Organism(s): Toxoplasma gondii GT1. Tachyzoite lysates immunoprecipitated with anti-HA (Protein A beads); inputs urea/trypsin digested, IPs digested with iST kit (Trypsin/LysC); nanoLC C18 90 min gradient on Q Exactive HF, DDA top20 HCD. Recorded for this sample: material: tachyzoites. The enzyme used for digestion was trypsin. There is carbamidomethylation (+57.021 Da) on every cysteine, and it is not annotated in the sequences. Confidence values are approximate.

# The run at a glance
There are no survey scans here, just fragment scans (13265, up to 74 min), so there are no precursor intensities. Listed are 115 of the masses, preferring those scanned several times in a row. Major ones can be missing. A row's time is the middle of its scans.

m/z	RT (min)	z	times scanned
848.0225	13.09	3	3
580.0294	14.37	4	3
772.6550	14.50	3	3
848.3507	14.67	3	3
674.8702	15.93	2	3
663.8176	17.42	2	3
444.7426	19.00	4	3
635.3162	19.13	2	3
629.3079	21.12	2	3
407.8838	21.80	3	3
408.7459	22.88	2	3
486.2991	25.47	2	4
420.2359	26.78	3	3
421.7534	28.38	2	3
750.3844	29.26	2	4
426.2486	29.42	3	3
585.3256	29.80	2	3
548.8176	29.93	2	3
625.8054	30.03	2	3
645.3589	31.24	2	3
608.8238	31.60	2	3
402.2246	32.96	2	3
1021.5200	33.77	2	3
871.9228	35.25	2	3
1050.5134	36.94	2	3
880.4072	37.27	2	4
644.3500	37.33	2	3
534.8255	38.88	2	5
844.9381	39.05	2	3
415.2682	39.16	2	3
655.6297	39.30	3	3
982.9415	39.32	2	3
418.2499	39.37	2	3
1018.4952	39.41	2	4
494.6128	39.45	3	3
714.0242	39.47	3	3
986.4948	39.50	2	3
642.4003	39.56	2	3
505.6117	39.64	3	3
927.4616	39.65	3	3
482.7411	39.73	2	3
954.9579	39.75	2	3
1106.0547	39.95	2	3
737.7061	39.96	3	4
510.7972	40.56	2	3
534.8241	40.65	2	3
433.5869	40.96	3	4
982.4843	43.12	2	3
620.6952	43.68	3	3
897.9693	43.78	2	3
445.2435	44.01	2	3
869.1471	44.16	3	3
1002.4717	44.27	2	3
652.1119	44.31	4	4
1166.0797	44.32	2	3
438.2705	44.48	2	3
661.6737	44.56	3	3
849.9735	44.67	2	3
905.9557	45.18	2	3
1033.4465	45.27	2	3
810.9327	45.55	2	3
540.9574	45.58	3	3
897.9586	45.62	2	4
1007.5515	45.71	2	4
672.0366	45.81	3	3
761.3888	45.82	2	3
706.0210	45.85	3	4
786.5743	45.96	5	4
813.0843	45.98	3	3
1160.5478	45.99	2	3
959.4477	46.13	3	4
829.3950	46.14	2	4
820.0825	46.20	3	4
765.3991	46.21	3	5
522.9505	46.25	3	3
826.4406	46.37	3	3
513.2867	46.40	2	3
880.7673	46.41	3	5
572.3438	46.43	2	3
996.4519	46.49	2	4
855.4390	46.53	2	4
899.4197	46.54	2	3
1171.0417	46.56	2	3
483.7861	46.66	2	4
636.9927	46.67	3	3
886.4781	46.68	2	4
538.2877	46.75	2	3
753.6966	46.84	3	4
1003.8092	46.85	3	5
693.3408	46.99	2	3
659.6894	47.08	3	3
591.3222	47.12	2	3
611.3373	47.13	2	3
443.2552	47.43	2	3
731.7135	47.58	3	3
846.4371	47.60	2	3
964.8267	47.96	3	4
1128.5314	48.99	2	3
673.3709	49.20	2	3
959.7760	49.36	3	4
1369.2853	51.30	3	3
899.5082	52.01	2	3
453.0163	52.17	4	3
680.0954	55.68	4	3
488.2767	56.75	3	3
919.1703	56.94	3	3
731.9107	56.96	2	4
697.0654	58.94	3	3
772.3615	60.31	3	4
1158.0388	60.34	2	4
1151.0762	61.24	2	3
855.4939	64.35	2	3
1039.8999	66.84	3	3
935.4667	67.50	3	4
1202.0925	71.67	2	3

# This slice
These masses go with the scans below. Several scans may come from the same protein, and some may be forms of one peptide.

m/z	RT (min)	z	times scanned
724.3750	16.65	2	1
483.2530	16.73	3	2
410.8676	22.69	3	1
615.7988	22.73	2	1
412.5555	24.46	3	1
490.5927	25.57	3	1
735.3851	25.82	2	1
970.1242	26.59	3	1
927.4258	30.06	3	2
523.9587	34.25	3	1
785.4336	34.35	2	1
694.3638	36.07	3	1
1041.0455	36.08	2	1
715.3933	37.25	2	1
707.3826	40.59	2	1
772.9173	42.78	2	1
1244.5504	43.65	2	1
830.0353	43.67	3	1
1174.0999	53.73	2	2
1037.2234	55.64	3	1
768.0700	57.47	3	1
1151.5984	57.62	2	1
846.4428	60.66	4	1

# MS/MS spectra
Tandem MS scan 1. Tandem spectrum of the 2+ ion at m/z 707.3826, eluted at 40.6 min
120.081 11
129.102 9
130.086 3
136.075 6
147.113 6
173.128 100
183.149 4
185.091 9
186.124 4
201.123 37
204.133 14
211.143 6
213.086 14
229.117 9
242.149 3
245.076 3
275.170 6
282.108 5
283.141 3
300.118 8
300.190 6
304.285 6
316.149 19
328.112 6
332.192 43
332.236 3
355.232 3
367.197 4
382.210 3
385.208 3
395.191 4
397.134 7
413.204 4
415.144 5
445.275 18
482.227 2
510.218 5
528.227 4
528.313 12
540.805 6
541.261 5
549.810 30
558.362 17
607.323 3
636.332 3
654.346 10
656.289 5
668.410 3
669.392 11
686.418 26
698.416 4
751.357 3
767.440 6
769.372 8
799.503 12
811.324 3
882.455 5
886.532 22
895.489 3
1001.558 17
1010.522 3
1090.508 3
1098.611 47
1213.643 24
Peak identities: {"129.102": "y1-H2O", "130.086": "y1-NH3", "147.113": "y1", "173.128": "a2", "185.091": "internal DP-CO", "186.124": "y2-H2O", "201.123": "b2", "204.133": "y2", "213.086": "internal DP", "229.117": "internal ID", "242.149": "internal IQ", "275.170": "y3", "282.108": "internal PDS-H2O", "300.118": "internal PDS", "316.149": "b3", "328.112": "internal DPD", "332.192": "y4", "355.232": "internal IQL", "385.208": "a4", "395.191": "b4-H2O", "413.204": "b4", "415.144": "internal DPDS", "445.275": "y5", "510.218": "b5-H2O", "528.227": "b5", "540.805": "y11-H2O(2+)", "541.261": "internal PDSIQ", "549.810": "y11(2+)", "558.362": "y6", "607.323": "y12(2+)", "654.346": "internal PDSIQL", "669.392": "y7-NH3", "686.418": "y7", "799.503": "y8", "886.532": "y9", "1001.558": "y10", "1098.611": "y11", "1213.643": "y12"}
First choice: SIDPDSIQLIGAGK
Est. probability: 0.99
Source protein: Nucleoside-triphosphatase 1 (NTP3, Q27893)

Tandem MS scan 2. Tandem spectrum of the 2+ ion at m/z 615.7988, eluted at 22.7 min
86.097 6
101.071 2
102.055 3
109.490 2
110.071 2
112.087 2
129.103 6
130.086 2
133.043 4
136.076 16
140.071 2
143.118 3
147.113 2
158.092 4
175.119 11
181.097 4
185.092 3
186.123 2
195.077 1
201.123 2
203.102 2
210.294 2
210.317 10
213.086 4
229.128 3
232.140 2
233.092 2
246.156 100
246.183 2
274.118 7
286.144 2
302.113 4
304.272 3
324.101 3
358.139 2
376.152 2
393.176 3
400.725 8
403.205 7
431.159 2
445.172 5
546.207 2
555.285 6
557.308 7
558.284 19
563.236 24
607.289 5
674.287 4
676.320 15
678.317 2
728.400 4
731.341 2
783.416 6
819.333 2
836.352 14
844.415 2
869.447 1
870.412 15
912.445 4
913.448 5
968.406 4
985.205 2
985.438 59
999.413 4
Peak identities: {"102.055": "Imm-E", "112.087": "Imm-R-NH3", "158.092": "y1-NH3", "175.119": "y1", "229.128": "y2-NH3", "246.156": "y2", "274.118": "a2", "302.113": "b2", "400.725": "y7(2+)", "431.159": "b3", "557.308": "y5", "558.284": "y9(2+)", "607.289": "parent-NH3(2+)", "674.287": "b5", "783.416": "y7-NH3", "870.412": "b7", "912.445": "y8-NH3", "913.448": "y8-NH3 isotope", "968.406": "b8-NH3", "985.438": "b8"}
First choice: DWESRPVDAR
Est. probability: 0.99
Source protein: Nucleoside-triphosphatase 1 (NTP3, Q27893) (or a close relative)

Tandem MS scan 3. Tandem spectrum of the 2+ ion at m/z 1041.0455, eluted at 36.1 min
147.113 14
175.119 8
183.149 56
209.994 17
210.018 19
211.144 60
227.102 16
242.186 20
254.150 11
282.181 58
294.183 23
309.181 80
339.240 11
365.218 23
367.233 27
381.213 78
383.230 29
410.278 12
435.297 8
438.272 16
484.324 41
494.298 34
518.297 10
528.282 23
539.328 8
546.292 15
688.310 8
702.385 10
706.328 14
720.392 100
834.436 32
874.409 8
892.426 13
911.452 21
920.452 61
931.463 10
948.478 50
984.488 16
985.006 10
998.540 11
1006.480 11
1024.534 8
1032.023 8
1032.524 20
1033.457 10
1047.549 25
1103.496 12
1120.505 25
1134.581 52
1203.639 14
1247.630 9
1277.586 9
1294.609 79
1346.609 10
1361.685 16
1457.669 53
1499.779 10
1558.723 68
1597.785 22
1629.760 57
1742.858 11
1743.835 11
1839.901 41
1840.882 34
Peak identities: {"147.113": "y1", "183.149": "internal PL-CO", "211.144": "internal PL", "227.102": "internal PE", "242.186": "b2", "282.181": "internal PLA", "294.183": "y2", "339.240": "b3", "381.213": "y3", "383.230": "internal PLAT", "410.278": "internal KPLA", "435.297": "b4-NH3", "494.298": "y4", "546.292": "internal PLATY", "702.385": "y6-H2O", "706.328": "internal PLATYC", "720.392": "y6", "834.436": "y7", "911.452": "y16-H2O(2+)", "920.452": "y16(2+)", "948.478": "y8", "1032.524": "parent-NH3(2+)", "1047.549": "y9", "1134.581": "y10", "1277.586": "y11-NH3", "1294.609": "y11", "1361.685": "b12", "1457.669": "y12", "1558.723": "y13", "1629.760": "y14", "1742.858": "y15", "1839.901": "y16"}
First choice: LKPLATYCSVNNPEISFK
Est. probability: 0.99
Source protein: Nucleoside-triphosphatase 1 (NTP3, Q27893) (or a close relative)

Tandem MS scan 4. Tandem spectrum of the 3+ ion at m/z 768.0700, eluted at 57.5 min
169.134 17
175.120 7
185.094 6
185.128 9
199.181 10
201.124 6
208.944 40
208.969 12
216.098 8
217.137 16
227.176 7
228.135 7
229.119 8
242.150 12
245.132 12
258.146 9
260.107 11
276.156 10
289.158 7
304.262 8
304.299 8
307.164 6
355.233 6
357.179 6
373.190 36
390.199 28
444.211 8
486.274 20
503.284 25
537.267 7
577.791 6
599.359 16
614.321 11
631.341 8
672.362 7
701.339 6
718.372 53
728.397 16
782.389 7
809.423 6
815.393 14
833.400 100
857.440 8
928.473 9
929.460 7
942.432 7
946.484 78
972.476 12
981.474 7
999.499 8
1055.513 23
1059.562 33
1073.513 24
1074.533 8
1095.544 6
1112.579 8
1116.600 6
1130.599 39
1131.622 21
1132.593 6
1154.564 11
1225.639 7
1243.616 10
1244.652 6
Peak identities: {"185.128": "internal AI", "199.181": "internal LL-CO", "201.124": "internal TV", "216.098": "internal SQ", "217.137": "a2", "227.176": "internal LL", "228.135": "internal LN", "229.119": "internal LD", "242.150": "internal QL", "245.132": "b2", "258.146": "y2-H2O", "260.107": "internal MQ", "276.156": "y2", "307.164": "y5-H2O(2+)", "355.233": "internal QLL", "357.179": "internal LNE", "373.190": "b3", "390.199": "y3", "444.211": "internal LDSQ", "486.274": "b4", "503.284": "y4", "599.359": "b5", "614.321": "y5-NH3", "631.341": "y5", "701.339": "y6-NH3", "718.372": "y6", "728.397": "b6", "815.393": "y7-H2O", "833.400": "y7", "857.440": "b7", "928.473": "y8-H2O", "929.460": "y8-NH3", "946.484": "y8", "972.476": "b8", "1055.513": "b9-H2O", "1059.562": "y9", "1073.513": "b9", "1112.579": "y10-H2O", "1130.599": "y10", "1154.564": "b10-H2O", "1243.616": "b11"}
First choice: LMQLLEEDTVAILDSQLNEK
Est. probability: 0.99
Source protein: Nucleoside-triphosphatase 1 (NTP3, Q27893)

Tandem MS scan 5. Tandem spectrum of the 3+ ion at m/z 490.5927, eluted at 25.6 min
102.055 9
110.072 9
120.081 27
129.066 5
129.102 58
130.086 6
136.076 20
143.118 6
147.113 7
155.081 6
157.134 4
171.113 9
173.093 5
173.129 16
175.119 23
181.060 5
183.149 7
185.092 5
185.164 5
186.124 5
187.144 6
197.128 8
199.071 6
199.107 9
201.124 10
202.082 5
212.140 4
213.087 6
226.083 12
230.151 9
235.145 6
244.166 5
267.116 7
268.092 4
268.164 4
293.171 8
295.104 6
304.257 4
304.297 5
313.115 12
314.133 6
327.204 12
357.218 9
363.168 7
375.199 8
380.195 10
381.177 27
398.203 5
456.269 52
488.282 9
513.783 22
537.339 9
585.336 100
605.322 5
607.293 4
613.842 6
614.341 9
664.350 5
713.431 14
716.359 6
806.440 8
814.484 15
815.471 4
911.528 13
Peak identities: {"102.055": "a1", "171.113": "internal PT-CO", "173.129": "internal SI-CO", "175.119": "y1", "185.092": "internal DP-CO", "199.107": "internal PT", "201.124": "internal SI", "202.082": "internal NS", "212.140": "internal TK-H2O", "213.087": "internal DP", "226.083": "b2-H2O", "230.151": "internal TK", "293.171": "y5(2+)", "313.115": "b3-H2O", "314.133": "internal DPT", "327.204": "internal PTK", "357.218": "y6(2+)", "375.199": "y3", "456.269": "y8(2+)", "488.282": "y4", "513.783": "y9(2+)", "537.339": "internal PTKPL", "585.336": "y5", "605.322": "y11-NH3(2+)", "613.842": "y11(2+)", "614.341": "y11(2+) isotope", "713.431": "y6", "814.484": "y7", "911.528": "y8"}
First choice: ENSIDPTKPLAER
Est. probability: 0.99
Source protein: Nucleoside-triphosphatase 1 (NTP3, Q27893) (or a close relative)

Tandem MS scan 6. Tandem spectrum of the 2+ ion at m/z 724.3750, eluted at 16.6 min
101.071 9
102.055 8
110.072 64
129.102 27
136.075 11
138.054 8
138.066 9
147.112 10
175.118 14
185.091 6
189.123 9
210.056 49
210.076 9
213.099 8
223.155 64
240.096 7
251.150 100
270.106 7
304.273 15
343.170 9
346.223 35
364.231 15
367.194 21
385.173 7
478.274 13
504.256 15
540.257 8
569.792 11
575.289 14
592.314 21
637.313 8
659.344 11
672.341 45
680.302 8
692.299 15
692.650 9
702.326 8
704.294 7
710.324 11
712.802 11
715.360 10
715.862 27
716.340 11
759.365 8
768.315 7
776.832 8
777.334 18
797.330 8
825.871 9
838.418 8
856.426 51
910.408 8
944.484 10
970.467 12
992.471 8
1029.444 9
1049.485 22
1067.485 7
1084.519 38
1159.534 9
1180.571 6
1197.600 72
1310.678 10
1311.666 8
Peak identities: {"110.072": "Imm-H", "129.102": "y1-H2O", "136.075": "Imm-Y", "147.112": "y1", "185.091": "internal PS", "223.155": "a2", "251.150": "b2", "346.223": "b3-H2O", "364.231": "b3", "367.194": "y3", "478.274": "b4", "504.256": "y4", "569.792": "b11(2+)", "575.289": "y5", "592.314": "b5", "672.341": "y6", "715.360": "parent-H2O(2+)", "715.862": "parent-NH3(2+)", "759.365": "y7", "838.418": "y8-H2O", "856.426": "y8", "944.484": "b9", "970.467": "y9", "1067.485": "y10-NH3", "1084.519": "y10", "1180.571": "y11-NH3", "1197.600": "y11", "1310.678": "y12"}
First choice: HLINNPSPAHGYK
Est. probability: 0.99
Source protein: Nucleoside-triphosphatase 1 (NTP3, Q27893) (or a close relative)

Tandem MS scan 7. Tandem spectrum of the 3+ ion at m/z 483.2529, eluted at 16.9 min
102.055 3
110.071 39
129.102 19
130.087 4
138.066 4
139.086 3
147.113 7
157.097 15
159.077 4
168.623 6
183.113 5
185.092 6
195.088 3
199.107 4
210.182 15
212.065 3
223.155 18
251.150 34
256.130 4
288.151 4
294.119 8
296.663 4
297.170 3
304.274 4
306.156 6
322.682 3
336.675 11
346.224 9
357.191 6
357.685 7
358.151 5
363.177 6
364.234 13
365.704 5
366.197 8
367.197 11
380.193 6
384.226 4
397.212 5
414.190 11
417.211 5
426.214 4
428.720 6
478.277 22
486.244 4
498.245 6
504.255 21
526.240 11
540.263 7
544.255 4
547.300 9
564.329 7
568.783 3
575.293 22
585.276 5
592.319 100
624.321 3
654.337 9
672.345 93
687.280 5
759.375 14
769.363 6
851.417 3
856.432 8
Same neutral mass as scan 6, at another charge and at about the same time. Shared peaks include that scan's b5, y1, y3, y4, y5, y6, y7 and y8.
Peak identities: {"110.071": "Imm-H", "129.102": "y1-H2O", "130.087": "y1-NH3", "147.113": "y1", "157.097": "internal PS-CO", "185.092": "internal PS", "195.088": "internal HG", "223.155": "a2", "251.150": "b2", "256.130": "internal SPA", "288.151": "y5(2+)", "296.663": "b5(2+)", "306.156": "internal PAH", "336.675": "y6(2+)", "346.224": "b3-H2O", "358.151": "internal HGY", "363.177": "internal PAHG", "364.234": "b3", "367.197": "y3", "380.193": "y7(2+)", "428.720": "y8(2+)", "478.277": "b4", "486.244": "y4-H2O", "504.255": "y4", "526.240": "internal PAHGY", "575.293": "y5", "592.319": "b5", "672.345": "y6", "759.375": "y7", "856.432": "y8"}
First choice: HLINNPSPAHGYK
Est. probability: 0.99
Source protein: Nucleoside-triphosphatase 1 (NTP3, Q27893) (or a close relative)

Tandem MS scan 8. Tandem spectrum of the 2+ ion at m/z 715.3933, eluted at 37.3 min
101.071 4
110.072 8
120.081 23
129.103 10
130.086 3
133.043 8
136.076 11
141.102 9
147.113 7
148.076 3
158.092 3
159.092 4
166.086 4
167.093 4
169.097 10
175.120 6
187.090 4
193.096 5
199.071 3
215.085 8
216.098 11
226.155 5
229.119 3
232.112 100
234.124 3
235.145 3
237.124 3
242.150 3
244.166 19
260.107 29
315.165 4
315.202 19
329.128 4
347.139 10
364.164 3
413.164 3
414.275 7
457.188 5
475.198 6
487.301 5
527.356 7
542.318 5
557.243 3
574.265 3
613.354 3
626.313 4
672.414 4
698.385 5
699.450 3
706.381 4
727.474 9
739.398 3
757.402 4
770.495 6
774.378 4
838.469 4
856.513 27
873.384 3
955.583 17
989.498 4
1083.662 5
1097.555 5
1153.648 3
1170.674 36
Peak identities: {"101.071": "Imm-Q", "129.103": "y1-H2O", "130.086": "y1-NH3", "133.043": "a1", "141.102": "internal AP-CO", "147.113": "y1", "169.097": "internal AP", "216.098": "internal SQ", "226.155": "y2-H2O", "229.119": "internal VE", "232.112": "a2", "244.166": "y2", "260.107": "b2", "315.165": "internal VSQ", "315.202": "y3", "329.128": "b3-H2O", "347.139": "b3", "414.275": "y4", "457.188": "b4-H2O", "475.198": "b4", "527.356": "y5", "542.318": "y10(2+)", "557.243": "b5-NH3", "574.265": "b5", "706.381": "parent-H2O(2+)", "727.474": "y7", "856.513": "y8", "955.583": "y9", "1097.555": "b10-H2O", "1153.648": "y11-NH3", "1170.674": "y11"}
First choice: CVSQVESILVAPK
Est. probability: 0.99
Source protein: Nucleoside-triphosphatase 1 (NTP3, Q27893) (or a close relative)

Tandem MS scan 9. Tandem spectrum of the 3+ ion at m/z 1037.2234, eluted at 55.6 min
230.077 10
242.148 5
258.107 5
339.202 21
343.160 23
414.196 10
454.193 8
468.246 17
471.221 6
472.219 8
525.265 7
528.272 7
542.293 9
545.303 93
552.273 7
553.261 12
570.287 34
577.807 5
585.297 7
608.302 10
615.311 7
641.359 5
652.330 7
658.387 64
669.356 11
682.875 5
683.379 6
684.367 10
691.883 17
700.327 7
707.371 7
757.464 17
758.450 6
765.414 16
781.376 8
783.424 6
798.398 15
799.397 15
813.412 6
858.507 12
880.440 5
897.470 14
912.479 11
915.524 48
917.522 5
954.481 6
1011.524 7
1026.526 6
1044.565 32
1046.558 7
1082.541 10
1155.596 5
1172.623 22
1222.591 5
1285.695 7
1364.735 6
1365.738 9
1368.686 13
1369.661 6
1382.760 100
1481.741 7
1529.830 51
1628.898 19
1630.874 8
Peak identities: {"230.077": "b2", "242.148": "internal QI", "258.107": "internal QE", "339.202": "internal PLQ", "343.160": "b3", "414.196": "b4", "454.193": "b5-NH3", "468.246": "internal PLQE", "471.221": "b5", "525.265": "internal PLQEG", "528.272": "y5-NH3", "542.293": "a6", "545.303": "y5", "552.273": "b6-H2O", "553.261": "b6-NH3", "570.287": "b6", "577.807": "y11-H2O(2+)", "641.359": "y6-NH3", "652.330": "b7-NH3", "658.387": "y6", "669.356": "b7", "682.875": "y13-H2O(2+)", "683.379": "y13-NH3(2+)", "691.883": "y13(2+)", "765.414": "y14(2+)", "781.376": "b8-NH3", "798.398": "b8", "799.397": "b8 isotope", "858.507": "y8", "880.440": "b9-NH3", "897.470": "b9", "915.524": "y9", "954.481": "b10", "1044.565": "y10", "1082.541": "b12", "1155.596": "y11-NH3", "1172.623": "y11", "1222.591": "b14-H2O", "1285.695": "y12", "1365.738": "y13-NH3", "1368.686": "b15", "1382.760": "y13", "1481.741": "b16", "1529.830": "y14", "1628.898": "y15"}
First choice: NDLAGVVEVGGASAQIVFPLQEGTVLPSSVR
Est. probability: 0.99
Source protein: Nucleoside-triphosphatase 1 (NTP3, Q27893) (or a close relative)

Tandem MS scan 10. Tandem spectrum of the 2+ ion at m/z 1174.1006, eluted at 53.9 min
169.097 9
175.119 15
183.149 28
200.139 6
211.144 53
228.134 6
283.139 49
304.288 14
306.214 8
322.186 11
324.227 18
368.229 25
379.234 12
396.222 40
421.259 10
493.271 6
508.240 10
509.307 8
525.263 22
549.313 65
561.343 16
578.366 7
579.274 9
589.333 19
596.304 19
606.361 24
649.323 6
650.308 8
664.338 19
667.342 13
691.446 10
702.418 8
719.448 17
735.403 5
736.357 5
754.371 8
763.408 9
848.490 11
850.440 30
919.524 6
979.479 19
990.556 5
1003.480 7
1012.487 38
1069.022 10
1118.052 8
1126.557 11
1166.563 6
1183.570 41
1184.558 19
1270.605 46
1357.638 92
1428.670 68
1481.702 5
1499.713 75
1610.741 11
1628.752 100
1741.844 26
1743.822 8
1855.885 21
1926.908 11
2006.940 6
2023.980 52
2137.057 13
Peak identities: {"169.097": "internal PA", "175.119": "y1", "183.149": "a2", "200.139": "internal NI-CO", "211.144": "b2", "228.134": "internal NI", "283.139": "internal PAN", "306.214": "b3-H2O", "322.186": "y2", "324.227": "b3", "379.234": "internal PLPA", "396.222": "internal LPAN", "421.259": "y3", "525.263": "internal PANIE", "549.313": "y4", "578.366": "a6", "589.333": "b6-NH3", "596.304": "internal PANIEA", "606.361": "b6", "664.338": "y5", "691.446": "a7", "702.418": "b7-NH3", "719.448": "b7", "763.408": "y6", "848.490": "b8", "850.440": "y7", "919.524": "b9", "979.479": "y8", "990.556": "b10", "1003.480": "y19-H2O(2+)", "1012.487": "y19(2+)", "1069.022": "y20(2+)", "1126.557": "y9", "1166.563": "y10-NH3", "1183.570": "y10", "1270.605": "y11", "1357.638": "y12", "1428.670": "y13", "1481.702": "y14-H2O", "1499.713": "y14", "1610.741": "y15-H2O", "1628.752": "y15", "1741.844": "y16", "1855.885": "y17", "2006.940": "y19-NH3", "2023.980": "y19", "2137.057": "y20"}
First choice: LPLPANIEAASSGFESVDQVFR
Est. probability: 0.99
Source protein: Nucleoside-triphosphatase 1 (NTP3, Q27893) (or a close relative)

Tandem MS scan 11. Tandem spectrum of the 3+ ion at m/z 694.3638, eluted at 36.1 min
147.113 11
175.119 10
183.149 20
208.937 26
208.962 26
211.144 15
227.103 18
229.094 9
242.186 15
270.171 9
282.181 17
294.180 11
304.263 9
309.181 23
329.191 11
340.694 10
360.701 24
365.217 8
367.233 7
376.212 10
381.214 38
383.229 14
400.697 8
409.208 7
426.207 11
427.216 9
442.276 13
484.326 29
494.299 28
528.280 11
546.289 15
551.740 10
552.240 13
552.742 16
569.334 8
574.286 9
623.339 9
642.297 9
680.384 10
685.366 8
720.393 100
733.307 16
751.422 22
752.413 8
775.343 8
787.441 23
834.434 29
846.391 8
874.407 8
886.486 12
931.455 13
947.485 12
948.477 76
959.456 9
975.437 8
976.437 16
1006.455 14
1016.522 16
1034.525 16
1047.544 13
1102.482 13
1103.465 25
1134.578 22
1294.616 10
The same neutral mass as scan 3, at another charge and at about the same time. Recurring here: that scan's y3, y4, y6, y7, y8, y9, y10 and y11.
Peak identities: {"147.113": "y1", "183.149": "internal PL-CO", "211.144": "internal PL", "227.103": "internal PE", "229.094": "internal NN", "242.186": "b2", "282.181": "internal PLA", "294.180": "y2", "360.701": "y6(2+)", "381.214": "y3", "383.229": "internal PLAT", "409.208": "y7-NH3(2+)", "427.216": "internal PEIS", "494.299": "y4", "546.289": "internal PLATY", "574.286": "internal PEISF", "623.339": "y5", "720.393": "y6", "834.434": "y7", "931.455": "y8-NH3", "948.477": "y8", "1016.522": "b9-H2O", "1034.525": "b9", "1047.544": "y9", "1134.578": "y10", "1294.616": "y11"}
First choice: LKPLATYCSVNNPEISFK
Est. probability: 0.99
Source protein: Nucleoside-triphosphatase 1 (NTP3, Q27893) (or a close relative)

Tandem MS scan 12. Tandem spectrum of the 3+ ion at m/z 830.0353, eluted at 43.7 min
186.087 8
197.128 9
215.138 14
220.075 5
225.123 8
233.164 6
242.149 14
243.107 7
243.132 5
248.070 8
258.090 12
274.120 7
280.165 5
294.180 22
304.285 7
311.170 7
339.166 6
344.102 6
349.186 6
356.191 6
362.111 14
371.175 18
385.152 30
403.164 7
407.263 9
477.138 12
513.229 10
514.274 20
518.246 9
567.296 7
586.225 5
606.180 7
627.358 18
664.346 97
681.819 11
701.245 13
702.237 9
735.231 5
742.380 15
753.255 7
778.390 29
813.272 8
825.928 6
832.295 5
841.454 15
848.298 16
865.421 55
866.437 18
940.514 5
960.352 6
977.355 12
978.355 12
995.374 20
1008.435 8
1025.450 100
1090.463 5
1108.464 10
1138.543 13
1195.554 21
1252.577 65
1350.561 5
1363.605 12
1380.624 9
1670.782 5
Peak identities: {"186.087": "internal QG", "215.138": "a2", "220.075": "internal CS-CO", "225.123": "b2-H2O", "242.149": "internal LQ", "243.107": "internal QGG", "243.132": "b2", "248.070": "internal CS", "258.090": "internal PC", "274.120": "internal LC", "294.180": "y2", "344.102": "internal CSN-H2O", "356.191": "internal LQGG", "362.111": "internal CSN", "371.175": "internal PCL", "385.152": "b3-H2O", "403.164": "b3", "407.263": "y3", "477.138": "internal CSND", "513.229": "y8(2+)", "567.296": "y4", "586.225": "b5-H2O", "664.346": "y5", "681.819": "y12-H2O(2+)", "701.245": "b6-H2O", "702.237": "b6-NH3", "778.390": "y6", "848.298": "b7", "865.421": "y7", "977.355": "b8-H2O", "978.355": "b8-NH3", "995.374": "b8", "1008.435": "y8-NH3", "1025.450": "y8", "1108.464": "b9", "1138.543": "y9", "1195.554": "y10", "1252.577": "y11", "1350.561": "b12", "1363.605": "y12-NH3", "1380.624": "y12"}
First choice: ELCSNDEFLQGGICSNPCLFK
Est. probability: 0.99
Source protein: Nucleoside-triphosphatase 1 (NTP3, Q27893) (or a close relative)
Probable co-eluting peptide: ALDQLVDEGKEAADTNPPATLCAVVDLPQNR (4+), giving y4 514.274, y5 627.358, y6 742.380, y7 841.454, y8 940.514, b16 1670.782

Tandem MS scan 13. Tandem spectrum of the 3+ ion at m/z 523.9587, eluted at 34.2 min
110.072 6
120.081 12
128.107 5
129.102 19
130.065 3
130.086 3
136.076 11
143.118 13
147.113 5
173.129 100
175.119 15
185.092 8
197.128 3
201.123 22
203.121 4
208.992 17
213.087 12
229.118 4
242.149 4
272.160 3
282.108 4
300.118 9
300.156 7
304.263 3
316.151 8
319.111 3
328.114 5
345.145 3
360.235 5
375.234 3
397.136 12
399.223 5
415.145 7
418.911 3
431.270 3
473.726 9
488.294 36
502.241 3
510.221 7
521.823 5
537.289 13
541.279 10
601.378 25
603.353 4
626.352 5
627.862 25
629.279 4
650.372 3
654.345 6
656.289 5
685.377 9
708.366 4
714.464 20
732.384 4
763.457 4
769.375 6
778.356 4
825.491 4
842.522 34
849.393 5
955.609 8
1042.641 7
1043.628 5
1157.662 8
Relative to scan 1, the neutral mass is about 156.10 Da heavier. Recurring here: that scan's b2 and b3. Moved by the same mass: that scan's y2 to 360.235 (y3 here), y3 to 431.270 (y4 here), y4 to 488.294 (y5 here), y5 to 601.378 (y6 here), y6 to 714.464 (y7 here).
Peak identities: {"173.129": "a2", "175.119": "y1", "185.092": "internal DP-CO", "201.123": "b2", "213.087": "internal DP", "229.118": "internal ID", "242.149": "internal IQ", "282.108": "internal PDS-H2O", "300.118": "internal PDS", "316.151": "b3", "328.114": "internal DPD", "360.235": "y3", "415.145": "internal DPDS", "418.911": "y12(3+)", "431.270": "y4", "488.294": "y5", "510.221": "b5-H2O", "521.823": "y10(2+)", "601.378": "y6", "627.862": "y12(2+)", "654.345": "internal PDSIQL", "685.377": "y13(2+)", "714.464": "y7", "825.491": "y8-NH3", "842.522": "y8", "955.609": "y9", "1042.641": "y10", "1157.662": "y11"}
First choice: SIDPDSIQLIGAGKR
Est. probability: 0.99
Source protein: Nucleoside-triphosphatase 1 (NTP3, Q27893)

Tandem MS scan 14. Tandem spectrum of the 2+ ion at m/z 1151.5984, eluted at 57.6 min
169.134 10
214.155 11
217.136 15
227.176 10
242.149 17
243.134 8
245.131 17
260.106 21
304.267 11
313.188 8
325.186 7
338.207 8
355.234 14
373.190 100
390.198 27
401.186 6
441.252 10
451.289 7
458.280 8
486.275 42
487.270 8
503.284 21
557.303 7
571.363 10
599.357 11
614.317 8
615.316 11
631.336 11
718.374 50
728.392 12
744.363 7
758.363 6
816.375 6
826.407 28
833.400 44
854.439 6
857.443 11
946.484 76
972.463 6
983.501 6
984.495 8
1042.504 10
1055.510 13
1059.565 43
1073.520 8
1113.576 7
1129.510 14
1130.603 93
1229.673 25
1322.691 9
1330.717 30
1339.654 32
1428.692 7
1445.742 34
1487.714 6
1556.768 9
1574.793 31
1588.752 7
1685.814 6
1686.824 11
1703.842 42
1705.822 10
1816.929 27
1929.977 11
Same neutral mass as scan 4, in a different charge state and at about the same time. Recurring here: scan 4's y3, y4, y5, y6, y7, y8, y9 and y10.
Peak identities: {"214.155": "internal QL-CO", "217.136": "a2", "227.176": "internal LL", "242.149": "internal QL", "243.134": "internal LE", "245.131": "b2", "260.106": "internal MQ", "355.234": "internal QLL", "373.190": "b3", "390.198": "y3", "458.280": "a4", "486.275": "b4", "503.284": "y4", "571.363": "a5", "599.357": "b5", "614.317": "y5-NH3", "631.336": "y5", "718.374": "y6", "728.392": "b6", "816.375": "y7-NH3", "833.400": "y7", "857.443": "b7", "946.484": "y8", "972.463": "b8", "1055.510": "b9-H2O", "1059.565": "y9", "1073.520": "b9", "1113.576": "y10-NH3", "1130.603": "y10", "1229.673": "y11", "1330.717": "y12", "1445.742": "y13", "1556.768": "y14-H2O", "1574.793": "y14", "1685.814": "y15-H2O", "1686.824": "y15-NH3", "1703.842": "y15", "1816.929": "y16"}
First choice: LMQLLEEDTVAILDSQLNEK
Est. probability: 0.99
Source protein: Nucleoside-triphosphatase 1 (NTP3, Q27893)

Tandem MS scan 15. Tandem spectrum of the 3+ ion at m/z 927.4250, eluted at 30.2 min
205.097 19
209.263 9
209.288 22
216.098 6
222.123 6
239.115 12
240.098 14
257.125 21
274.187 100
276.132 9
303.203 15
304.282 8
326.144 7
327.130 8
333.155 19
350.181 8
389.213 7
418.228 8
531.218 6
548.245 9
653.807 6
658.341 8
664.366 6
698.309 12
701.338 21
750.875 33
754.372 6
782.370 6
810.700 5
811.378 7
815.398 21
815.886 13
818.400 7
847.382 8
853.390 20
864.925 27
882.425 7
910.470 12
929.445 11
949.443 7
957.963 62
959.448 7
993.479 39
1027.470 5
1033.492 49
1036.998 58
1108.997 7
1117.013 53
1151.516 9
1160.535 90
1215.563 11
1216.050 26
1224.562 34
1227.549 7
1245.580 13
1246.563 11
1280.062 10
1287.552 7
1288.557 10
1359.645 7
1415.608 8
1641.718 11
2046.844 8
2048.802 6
Peak identities: {"205.097": "b2", "216.098": "internal QS", "257.125": "internal QQ", "274.187": "y2", "276.132": "internal FQ", "333.155": "b3", "389.213": "y3", "531.218": "b5-NH3", "548.245": "b5", "701.338": "y13(2+)", "750.875": "y14(2+)", "815.398": "y15(2+)", "818.400": "y7", "864.925": "y16(2+)", "929.445": "y17(2+)", "949.443": "y18-NH3(2+)", "957.963": "y18(2+)", "959.448": "y9-NH3", "993.479": "y19(2+)", "1033.492": "y10", "1036.998": "y20(2+)", "1117.013": "y21(2+)", "1151.516": "y22-H2O(2+)", "1160.535": "y22(2+)", "1215.563": "y23-H2O(2+)", "1216.050": "y23-NH3(2+)", "1224.562": "y23(2+)", "1227.549": "y12-H2O", "1245.580": "y12", "1280.062": "y24-NH3(2+)"}
First choice: GFQQSCSAGEVEVRPDGSASVNEDVR
Est. probability: 0.99
Source protein: Nucleoside-triphosphatase 1 (NTP3, Q27893) (or a close relative)

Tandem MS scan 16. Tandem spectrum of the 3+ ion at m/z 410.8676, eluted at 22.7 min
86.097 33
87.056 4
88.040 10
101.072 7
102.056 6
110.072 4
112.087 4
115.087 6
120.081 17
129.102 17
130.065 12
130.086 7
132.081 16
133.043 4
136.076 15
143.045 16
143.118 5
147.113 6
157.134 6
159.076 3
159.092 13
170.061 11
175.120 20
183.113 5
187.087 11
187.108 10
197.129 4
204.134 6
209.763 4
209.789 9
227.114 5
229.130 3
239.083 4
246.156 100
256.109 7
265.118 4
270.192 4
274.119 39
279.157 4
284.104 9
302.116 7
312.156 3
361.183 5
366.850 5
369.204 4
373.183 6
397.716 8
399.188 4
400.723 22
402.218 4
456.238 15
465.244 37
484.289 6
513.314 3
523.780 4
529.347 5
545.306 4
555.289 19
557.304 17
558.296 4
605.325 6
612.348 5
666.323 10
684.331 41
Same neutral mass as scan 2, at another charge and at about the same time. The peaks in common include scan 2's b2, y1, y2, y5 and y7(2+).
Peak identities: {"88.040": "a1", "102.056": "Imm-E", "112.087": "Imm-R-NH3", "159.092": "Imm-W", "175.120": "y1", "197.129": "internal PV", "229.130": "y2-NH3", "246.156": "y2", "274.119": "a2", "279.157": "y5(2+)", "284.104": "b2-H2O", "302.116": "b2", "312.156": "internal PVD", "361.183": "y3", "373.183": "internal ESR", "400.723": "y7(2+)", "456.238": "y8-H2O(2+)", "465.244": "y8(2+)", "557.304": "y5"}
First choice: DWESRPVDAR
Est. probability: 0.99
Source protein: Nucleoside-triphosphatase 1 (NTP3, Q27893) (or a close relative)

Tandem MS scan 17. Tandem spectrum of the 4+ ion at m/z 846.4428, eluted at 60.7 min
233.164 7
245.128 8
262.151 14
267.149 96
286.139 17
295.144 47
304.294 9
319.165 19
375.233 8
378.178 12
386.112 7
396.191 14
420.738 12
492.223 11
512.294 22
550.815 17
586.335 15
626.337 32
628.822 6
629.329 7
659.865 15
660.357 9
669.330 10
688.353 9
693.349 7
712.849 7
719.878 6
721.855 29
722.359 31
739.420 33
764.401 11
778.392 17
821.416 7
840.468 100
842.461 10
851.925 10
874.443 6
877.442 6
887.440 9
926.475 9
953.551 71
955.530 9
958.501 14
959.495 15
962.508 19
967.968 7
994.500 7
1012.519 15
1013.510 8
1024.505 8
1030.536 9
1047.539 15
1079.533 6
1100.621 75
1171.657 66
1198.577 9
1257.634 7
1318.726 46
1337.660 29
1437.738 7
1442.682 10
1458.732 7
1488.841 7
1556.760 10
Peak identities: {"245.128": "internal PF", "262.151": "y2", "267.149": "a2", "295.144": "b2", "375.233": "y3", "378.178": "b3-H2O", "396.191": "b3", "420.738": "y7(2+)", "492.223": "b4-H2O", "512.294": "y4", "550.815": "y9(2+)", "586.335": "y10(2+)", "626.337": "y5", "659.865": "y11(2+)", "688.353": "internal PFWTR", "739.420": "y6", "840.468": "y7", "953.551": "y8", "958.501": "y25(3+)", "1024.505": "b18-NH3(2+)", "1100.621": "y9", "1171.657": "y10", "1318.726": "y11", "1488.841": "y13"}
First choice: FFTNPFWTRPITGAEEGLFAFITLNHLSR
Est. probability: 0.99
Source protein: Nucleoside-triphosphatase 1 (NTP3, Q27893) (or a close relative)

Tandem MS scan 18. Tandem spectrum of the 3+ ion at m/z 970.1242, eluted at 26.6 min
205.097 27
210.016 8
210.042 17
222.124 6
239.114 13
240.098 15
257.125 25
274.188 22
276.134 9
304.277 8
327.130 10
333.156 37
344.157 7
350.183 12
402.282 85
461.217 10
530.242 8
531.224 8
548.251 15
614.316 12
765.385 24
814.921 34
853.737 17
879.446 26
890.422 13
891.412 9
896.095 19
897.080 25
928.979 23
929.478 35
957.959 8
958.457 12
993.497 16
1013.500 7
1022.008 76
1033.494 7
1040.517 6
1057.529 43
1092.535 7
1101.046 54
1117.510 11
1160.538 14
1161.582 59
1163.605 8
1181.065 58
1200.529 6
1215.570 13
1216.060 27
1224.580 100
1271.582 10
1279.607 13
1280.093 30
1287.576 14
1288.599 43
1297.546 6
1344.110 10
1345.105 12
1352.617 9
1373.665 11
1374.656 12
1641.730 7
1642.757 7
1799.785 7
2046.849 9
Against scan 15, this peptide measures about 128.10 Da heavier. Recurring here: scan 15's b2, b3 and b5. Moved by the same mass, divided by the ion's charge: scan 15's y2 to 402.282 (y3 here), y10 to 1161.582 (y11 here), y12 to 1373.665 (y13 here), y13(2+) to 765.385 (y14(2+) here), y14(2+) to 814.921 (y15(2+) here).
Peak identities: {"205.097": "b2", "257.125": "internal QQ", "276.134": "internal FQ", "333.156": "b3", "344.157": "internal QQS", "402.282": "y3", "461.217": "b4", "530.242": "b5-H2O", "531.224": "b5-NH3", "548.251": "b5", "765.385": "y14(2+)", "814.921": "y15(2+)", "879.446": "y16(2+)", "928.979": "y17(2+)", "929.478": "y8-NH3", "993.497": "y18(2+)", "1013.500": "y19-NH3(2+)", "1022.008": "y19(2+)", "1057.529": "y20(2+)", "1092.535": "y21-NH3(2+)", "1101.046": "y21(2+)", "1161.582": "y11", "1181.065": "y22(2+)", "1215.570": "y23-H2O(2+)", "1216.060": "y23-NH3(2+)", "1224.580": "y23(2+)", "1279.607": "y24-H2O(2+)", "1280.093": "y24-NH3(2+)", "1288.599": "y24(2+)", "1344.110": "y25-NH3(2+)", "1352.617": "y25(2+)", "1373.665": "y13"}
First choice: GFQQSCSAGEVEVRPDGSASVNEDVRK
Est. probability: 0.99
Source protein: Nucleoside-triphosphatase 1 (NTP3, Q27893) (or a close relative)

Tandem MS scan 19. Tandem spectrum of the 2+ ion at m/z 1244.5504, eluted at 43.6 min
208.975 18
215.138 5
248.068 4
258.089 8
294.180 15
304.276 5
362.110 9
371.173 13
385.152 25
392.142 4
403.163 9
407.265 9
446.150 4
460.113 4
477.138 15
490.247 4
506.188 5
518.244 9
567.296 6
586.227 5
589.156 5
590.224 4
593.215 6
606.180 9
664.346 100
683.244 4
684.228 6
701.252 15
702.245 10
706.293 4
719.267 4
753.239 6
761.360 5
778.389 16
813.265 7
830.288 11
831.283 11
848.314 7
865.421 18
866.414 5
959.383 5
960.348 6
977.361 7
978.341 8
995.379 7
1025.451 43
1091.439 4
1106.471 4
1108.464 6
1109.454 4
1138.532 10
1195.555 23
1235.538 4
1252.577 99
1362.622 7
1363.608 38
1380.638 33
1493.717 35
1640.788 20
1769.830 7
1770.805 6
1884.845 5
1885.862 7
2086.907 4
Same neutral mass as scan 12, at another charge and at about the same time. The peaks in common include that scan's y5, y6, y7, y8, y9, y10, y11 and y12.
Peak identities: {"215.138": "a2", "248.068": "internal CS", "258.089": "internal PC", "294.180": "y2", "362.110": "internal CSN", "371.173": "internal PCL", "385.152": "b3-H2O", "392.142": "internal DEF", "403.163": "b3", "407.265": "y3", "446.150": "internal SNDE", "477.138": "internal CSND", "506.188": "internal NDEF", "518.244": "internal PCLF", "567.296": "y4", "586.227": "b5-H2O", "664.346": "y5", "701.252": "b6-H2O", "702.245": "b6-NH3", "719.267": "b6", "761.360": "y6-NH3", "778.389": "y6", "830.288": "b7-H2O", "831.283": "b7-NH3", "848.314": "b7", "865.421": "y7", "977.361": "b8-H2O", "978.341": "b8-NH3", "995.379": "b8", "1025.451": "y8", "1091.439": "b9-NH3", "1108.464": "b9", "1138.532": "y9", "1195.555": "y10", "1235.538": "parent-H2O(2+)", "1252.577": "y11", "1362.622": "y12-H2O", "1363.608": "y12-NH3", "1380.638": "y12", "1493.717": "y13", "1640.788": "y14", "1769.830": "y15", "1884.845": "y16", "1885.862": "y16 isotope"}
First choice: ELCSNDEFLQGGICSNPCLFK
Est. probability: 0.99
Source protein: Nucleoside-triphosphatase 1 (NTP3, Q27893) (or a close relative)

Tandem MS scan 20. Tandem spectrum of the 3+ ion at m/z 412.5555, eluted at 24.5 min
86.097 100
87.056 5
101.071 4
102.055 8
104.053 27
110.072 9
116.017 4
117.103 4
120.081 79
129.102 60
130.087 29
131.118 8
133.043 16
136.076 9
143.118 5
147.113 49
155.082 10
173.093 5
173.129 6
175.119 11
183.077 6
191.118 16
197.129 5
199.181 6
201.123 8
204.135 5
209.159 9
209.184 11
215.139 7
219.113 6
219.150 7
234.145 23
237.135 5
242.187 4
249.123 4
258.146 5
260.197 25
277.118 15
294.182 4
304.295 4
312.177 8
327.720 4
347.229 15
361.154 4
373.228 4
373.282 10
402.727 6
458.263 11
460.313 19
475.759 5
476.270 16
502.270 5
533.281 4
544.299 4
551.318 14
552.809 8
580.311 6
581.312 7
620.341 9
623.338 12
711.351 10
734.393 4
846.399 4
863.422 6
Peak identities: {"86.097": "Imm-L/I", "87.056": "Imm-N", "102.055": "Imm-E", "104.053": "Imm-M", "129.102": "y1-H2O", "130.087": "y1-NH3", "133.043": "Imm-C(cam)", "147.113": "y1", "242.187": "y2-H2O", "260.197": "y2", "361.154": "internal CSI", "373.228": "b3", "373.282": "y3", "460.313": "y4", "502.270": "b4", "544.299": "y9-NH3(2+)", "552.809": "y9(2+)", "620.341": "y5", "734.393": "y6", "846.399": "y7-NH3"}
First choice: MKIENCSIIK
Est. probability: 0.99
Source protein: Nucleoside-triphosphatase 1 (NTP3, Q27893) (or a close relative)

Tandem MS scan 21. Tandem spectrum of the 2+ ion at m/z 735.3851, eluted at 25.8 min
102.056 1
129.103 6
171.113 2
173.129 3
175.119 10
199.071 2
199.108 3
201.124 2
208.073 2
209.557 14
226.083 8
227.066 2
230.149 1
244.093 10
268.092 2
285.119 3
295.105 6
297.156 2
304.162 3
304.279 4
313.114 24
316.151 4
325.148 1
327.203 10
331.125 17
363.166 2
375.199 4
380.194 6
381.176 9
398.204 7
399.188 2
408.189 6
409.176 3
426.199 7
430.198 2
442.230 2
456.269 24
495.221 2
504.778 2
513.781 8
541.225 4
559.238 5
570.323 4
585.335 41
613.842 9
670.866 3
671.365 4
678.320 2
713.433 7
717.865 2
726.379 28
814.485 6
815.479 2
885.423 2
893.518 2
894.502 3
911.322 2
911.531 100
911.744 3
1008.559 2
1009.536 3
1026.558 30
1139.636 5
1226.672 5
The same neutral mass as scan 5, at another charge and at about the same time. Shared peaks include scan 5's y3, y5, y6, y7, y8, y8(2+), y9(2+) and y11(2+).
Peak identities: {"102.056": "a1", "171.113": "internal PT-CO", "173.129": "internal SI-CO", "175.119": "y1", "199.108": "internal PT", "201.124": "internal SI", "226.083": "b2-H2O", "227.066": "b2-NH3", "230.149": "internal TK", "244.093": "b2", "304.162": "y2", "313.114": "b3-H2O", "316.151": "internal SID", "327.203": "internal PTK", "331.125": "b3", "375.199": "y3", "426.199": "b4-H2O", "442.230": "internal DPTK", "456.269": "y8(2+)", "504.778": "y9-H2O(2+)", "513.781": "y9(2+)", "541.225": "b5-H2O", "559.238": "b5", "570.323": "y10(2+)", "585.335": "y5", "613.842": "y11(2+)", "670.866": "y12(2+)", "713.433": "y6", "726.379": "parent-H2O(2+)", "814.485": "y7", "885.423": "b8", "893.518": "y8-H2O", "894.502": "y8-NH3", "911.531": "y8", "1008.559": "y9-H2O", "1009.536": "y9-NH3", "1026.558": "y9", "1139.636": "y10", "1226.672": "y11"}
First choice: ENSIDPTKPLAER
Est. probability: 0.99
Source protein: Nucleoside-triphosphatase 1 (NTP3, Q27893) (or a close relative)

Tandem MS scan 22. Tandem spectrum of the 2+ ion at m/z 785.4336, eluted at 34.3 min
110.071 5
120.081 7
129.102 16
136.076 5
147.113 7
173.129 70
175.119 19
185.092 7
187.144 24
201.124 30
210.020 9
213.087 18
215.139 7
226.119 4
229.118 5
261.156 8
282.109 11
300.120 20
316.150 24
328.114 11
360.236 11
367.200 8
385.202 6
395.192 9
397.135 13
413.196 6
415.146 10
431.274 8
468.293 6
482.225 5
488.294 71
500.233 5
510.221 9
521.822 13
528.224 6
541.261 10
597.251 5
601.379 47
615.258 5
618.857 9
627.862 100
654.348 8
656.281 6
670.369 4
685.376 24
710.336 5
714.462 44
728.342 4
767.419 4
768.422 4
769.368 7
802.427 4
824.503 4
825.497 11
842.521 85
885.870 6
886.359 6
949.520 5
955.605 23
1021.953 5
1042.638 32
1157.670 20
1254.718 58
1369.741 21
Same neutral mass as scan 13, in a different charge state and at about the same time. The peaks in common include that scan's y7, y8, y9, y10, y10(2+), y11, y12(2+) and y13(2+).
Peak identities: {"173.129": "a2", "175.119": "y1", "185.092": "internal DP-CO", "201.124": "b2", "213.087": "internal DP", "229.118": "internal ID", "282.109": "internal PDS-H2O", "300.120": "internal PDS", "316.150": "b3", "328.114": "internal DPD", "360.236": "y3", "395.192": "b4-H2O", "415.146": "internal DPDS", "431.274": "y4", "488.294": "y5", "510.221": "b5-H2O", "521.822": "y10(2+)", "541.261": "internal PDSIQ", "597.251": "b6-H2O", "601.379": "y6", "615.258": "b6", "618.857": "y12-H2O(2+)", "627.862": "y12(2+)", "654.348": "internal PDSIQL", "685.376": "y13(2+)", "710.336": "b7-H2O", "714.462": "y7", "728.342": "b7", "825.497": "y8-NH3", "842.521": "y8", "955.605": "y9", "1042.638": "y10", "1157.670": "y11", "1254.718": "y12", "1369.741": "y13"}
First choice: SIDPDSIQLIGAGKR
Est. probability: 0.99
Source protein: Nucleoside-triphosphatase 1 (NTP3, Q27893)

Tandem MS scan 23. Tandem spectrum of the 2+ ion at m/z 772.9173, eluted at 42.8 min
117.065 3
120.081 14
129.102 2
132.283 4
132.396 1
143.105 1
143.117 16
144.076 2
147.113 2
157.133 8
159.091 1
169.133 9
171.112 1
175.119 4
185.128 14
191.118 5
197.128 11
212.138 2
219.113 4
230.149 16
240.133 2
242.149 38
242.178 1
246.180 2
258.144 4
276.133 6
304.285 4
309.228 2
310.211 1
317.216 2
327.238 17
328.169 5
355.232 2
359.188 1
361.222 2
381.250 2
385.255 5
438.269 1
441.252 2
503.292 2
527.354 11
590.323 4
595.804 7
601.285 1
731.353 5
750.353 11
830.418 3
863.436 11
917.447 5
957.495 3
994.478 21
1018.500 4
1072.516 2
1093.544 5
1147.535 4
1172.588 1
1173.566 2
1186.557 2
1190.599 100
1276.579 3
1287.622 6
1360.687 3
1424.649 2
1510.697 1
Peak identities: {"143.117": "internal LG-CO", "157.133": "a2", "169.133": "internal PV-CO", "171.112": "internal LG", "175.119": "y1", "185.128": "b2", "197.128": "internal PV", "242.149": "b3", "310.211": "internal IPV", "327.238": "a4", "328.169": "internal PVM", "355.232": "b4", "381.250": "internal LGIP", "441.252": "internal IPVM", "503.292": "y5", "590.323": "y6", "595.804": "y11(2+)", "601.285": "internal PVMLC", "750.353": "y7", "863.436": "y8", "994.478": "y9", "1093.544": "y10", "1172.588": "y11-H2O", "1173.566": "y11-NH3", "1190.599": "y11"}
First choice: ALGIPVMLCSTAGVR
Est. probability: 0.99
Source protein: Nucleoside-triphosphatase 1 (NTP3, Q27893) (or a close relative)

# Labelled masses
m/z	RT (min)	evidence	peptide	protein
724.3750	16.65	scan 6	HLINNPSPAHGYK	NTP3 (or a close relative)
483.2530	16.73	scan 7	HLINNPSPAHGYK	NTP3 (or a close relative)
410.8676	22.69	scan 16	DWESRPVDAR	NTP3 (or a close relative)
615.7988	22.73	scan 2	DWESRPVDAR	NTP3 (or a close relative)
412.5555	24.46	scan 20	MKIENCSIIK	NTP3 (or a close relative)
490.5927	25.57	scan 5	ENSIDPTKPLAER	NTP3 (or a close relative)
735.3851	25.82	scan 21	ENSIDPTKPLAER	NTP3 (or a close relative)
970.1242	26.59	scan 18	GFQQSCSAGEVEVRPDGSASVNEDVRK	NTP3 (or a close relative)
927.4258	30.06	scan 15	GFQQSCSAGEVEVRPDGSASVNEDVR	NTP3 (or a close relative)
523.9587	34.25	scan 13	SIDPDSIQLIGAGKR	NTP3
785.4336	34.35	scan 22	SIDPDSIQLIGAGKR	NTP3
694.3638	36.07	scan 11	LKPLATYCSVNNPEISFK	NTP3 (or a close relative)
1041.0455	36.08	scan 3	LKPLATYCSVNNPEISFK	NTP3 (or a close relative)
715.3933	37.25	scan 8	CVSQVESILVAPK	NTP3 (or a close relative)
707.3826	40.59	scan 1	SIDPDSIQLIGAGK	NTP3
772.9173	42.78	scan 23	ALGIPVMLCSTAGVR	NTP3 (or a close relative)
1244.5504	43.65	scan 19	ELCSNDEFLQGGICSNPCLFK	NTP3 (or a close relative)
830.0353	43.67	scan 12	ELCSNDEFLQGGICSNPCLFK	NTP3 (or a close relative)
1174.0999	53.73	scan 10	LPLPANIEAASSGFESVDQVFR	NTP3 (or a close relative)
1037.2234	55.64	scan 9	NDLAGVVEVGGASAQIVFPLQEGTVLPSSVR	NTP3 (or a close relative)
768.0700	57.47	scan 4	LMQLLEEDTVAILDSQLNEK	NTP3
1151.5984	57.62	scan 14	LMQLLEEDTVAILDSQLNEK	NTP3
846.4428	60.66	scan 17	FFTNPFWTRPITGAEEGLFAFITLNHLSR	NTP3 (or a close relative)

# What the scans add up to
- Scans 1, 2, 3, 4, 5, 6, 7, 8, 9, 10, 11, 12, 13, 14, 15, 16, 17, 18, 19, 20, 21, 22 and 23: 16 peptides of Nucleoside-triphosphatase 1 (NTP3, Q27893). These scans cover residues 94-108, 127-136, 152-171, 178-192, 208-249, 270-300, 339-386, 389-406, 415-437 and 445-479 of its 628 residues. 13 of the peptides could also come from a close relative.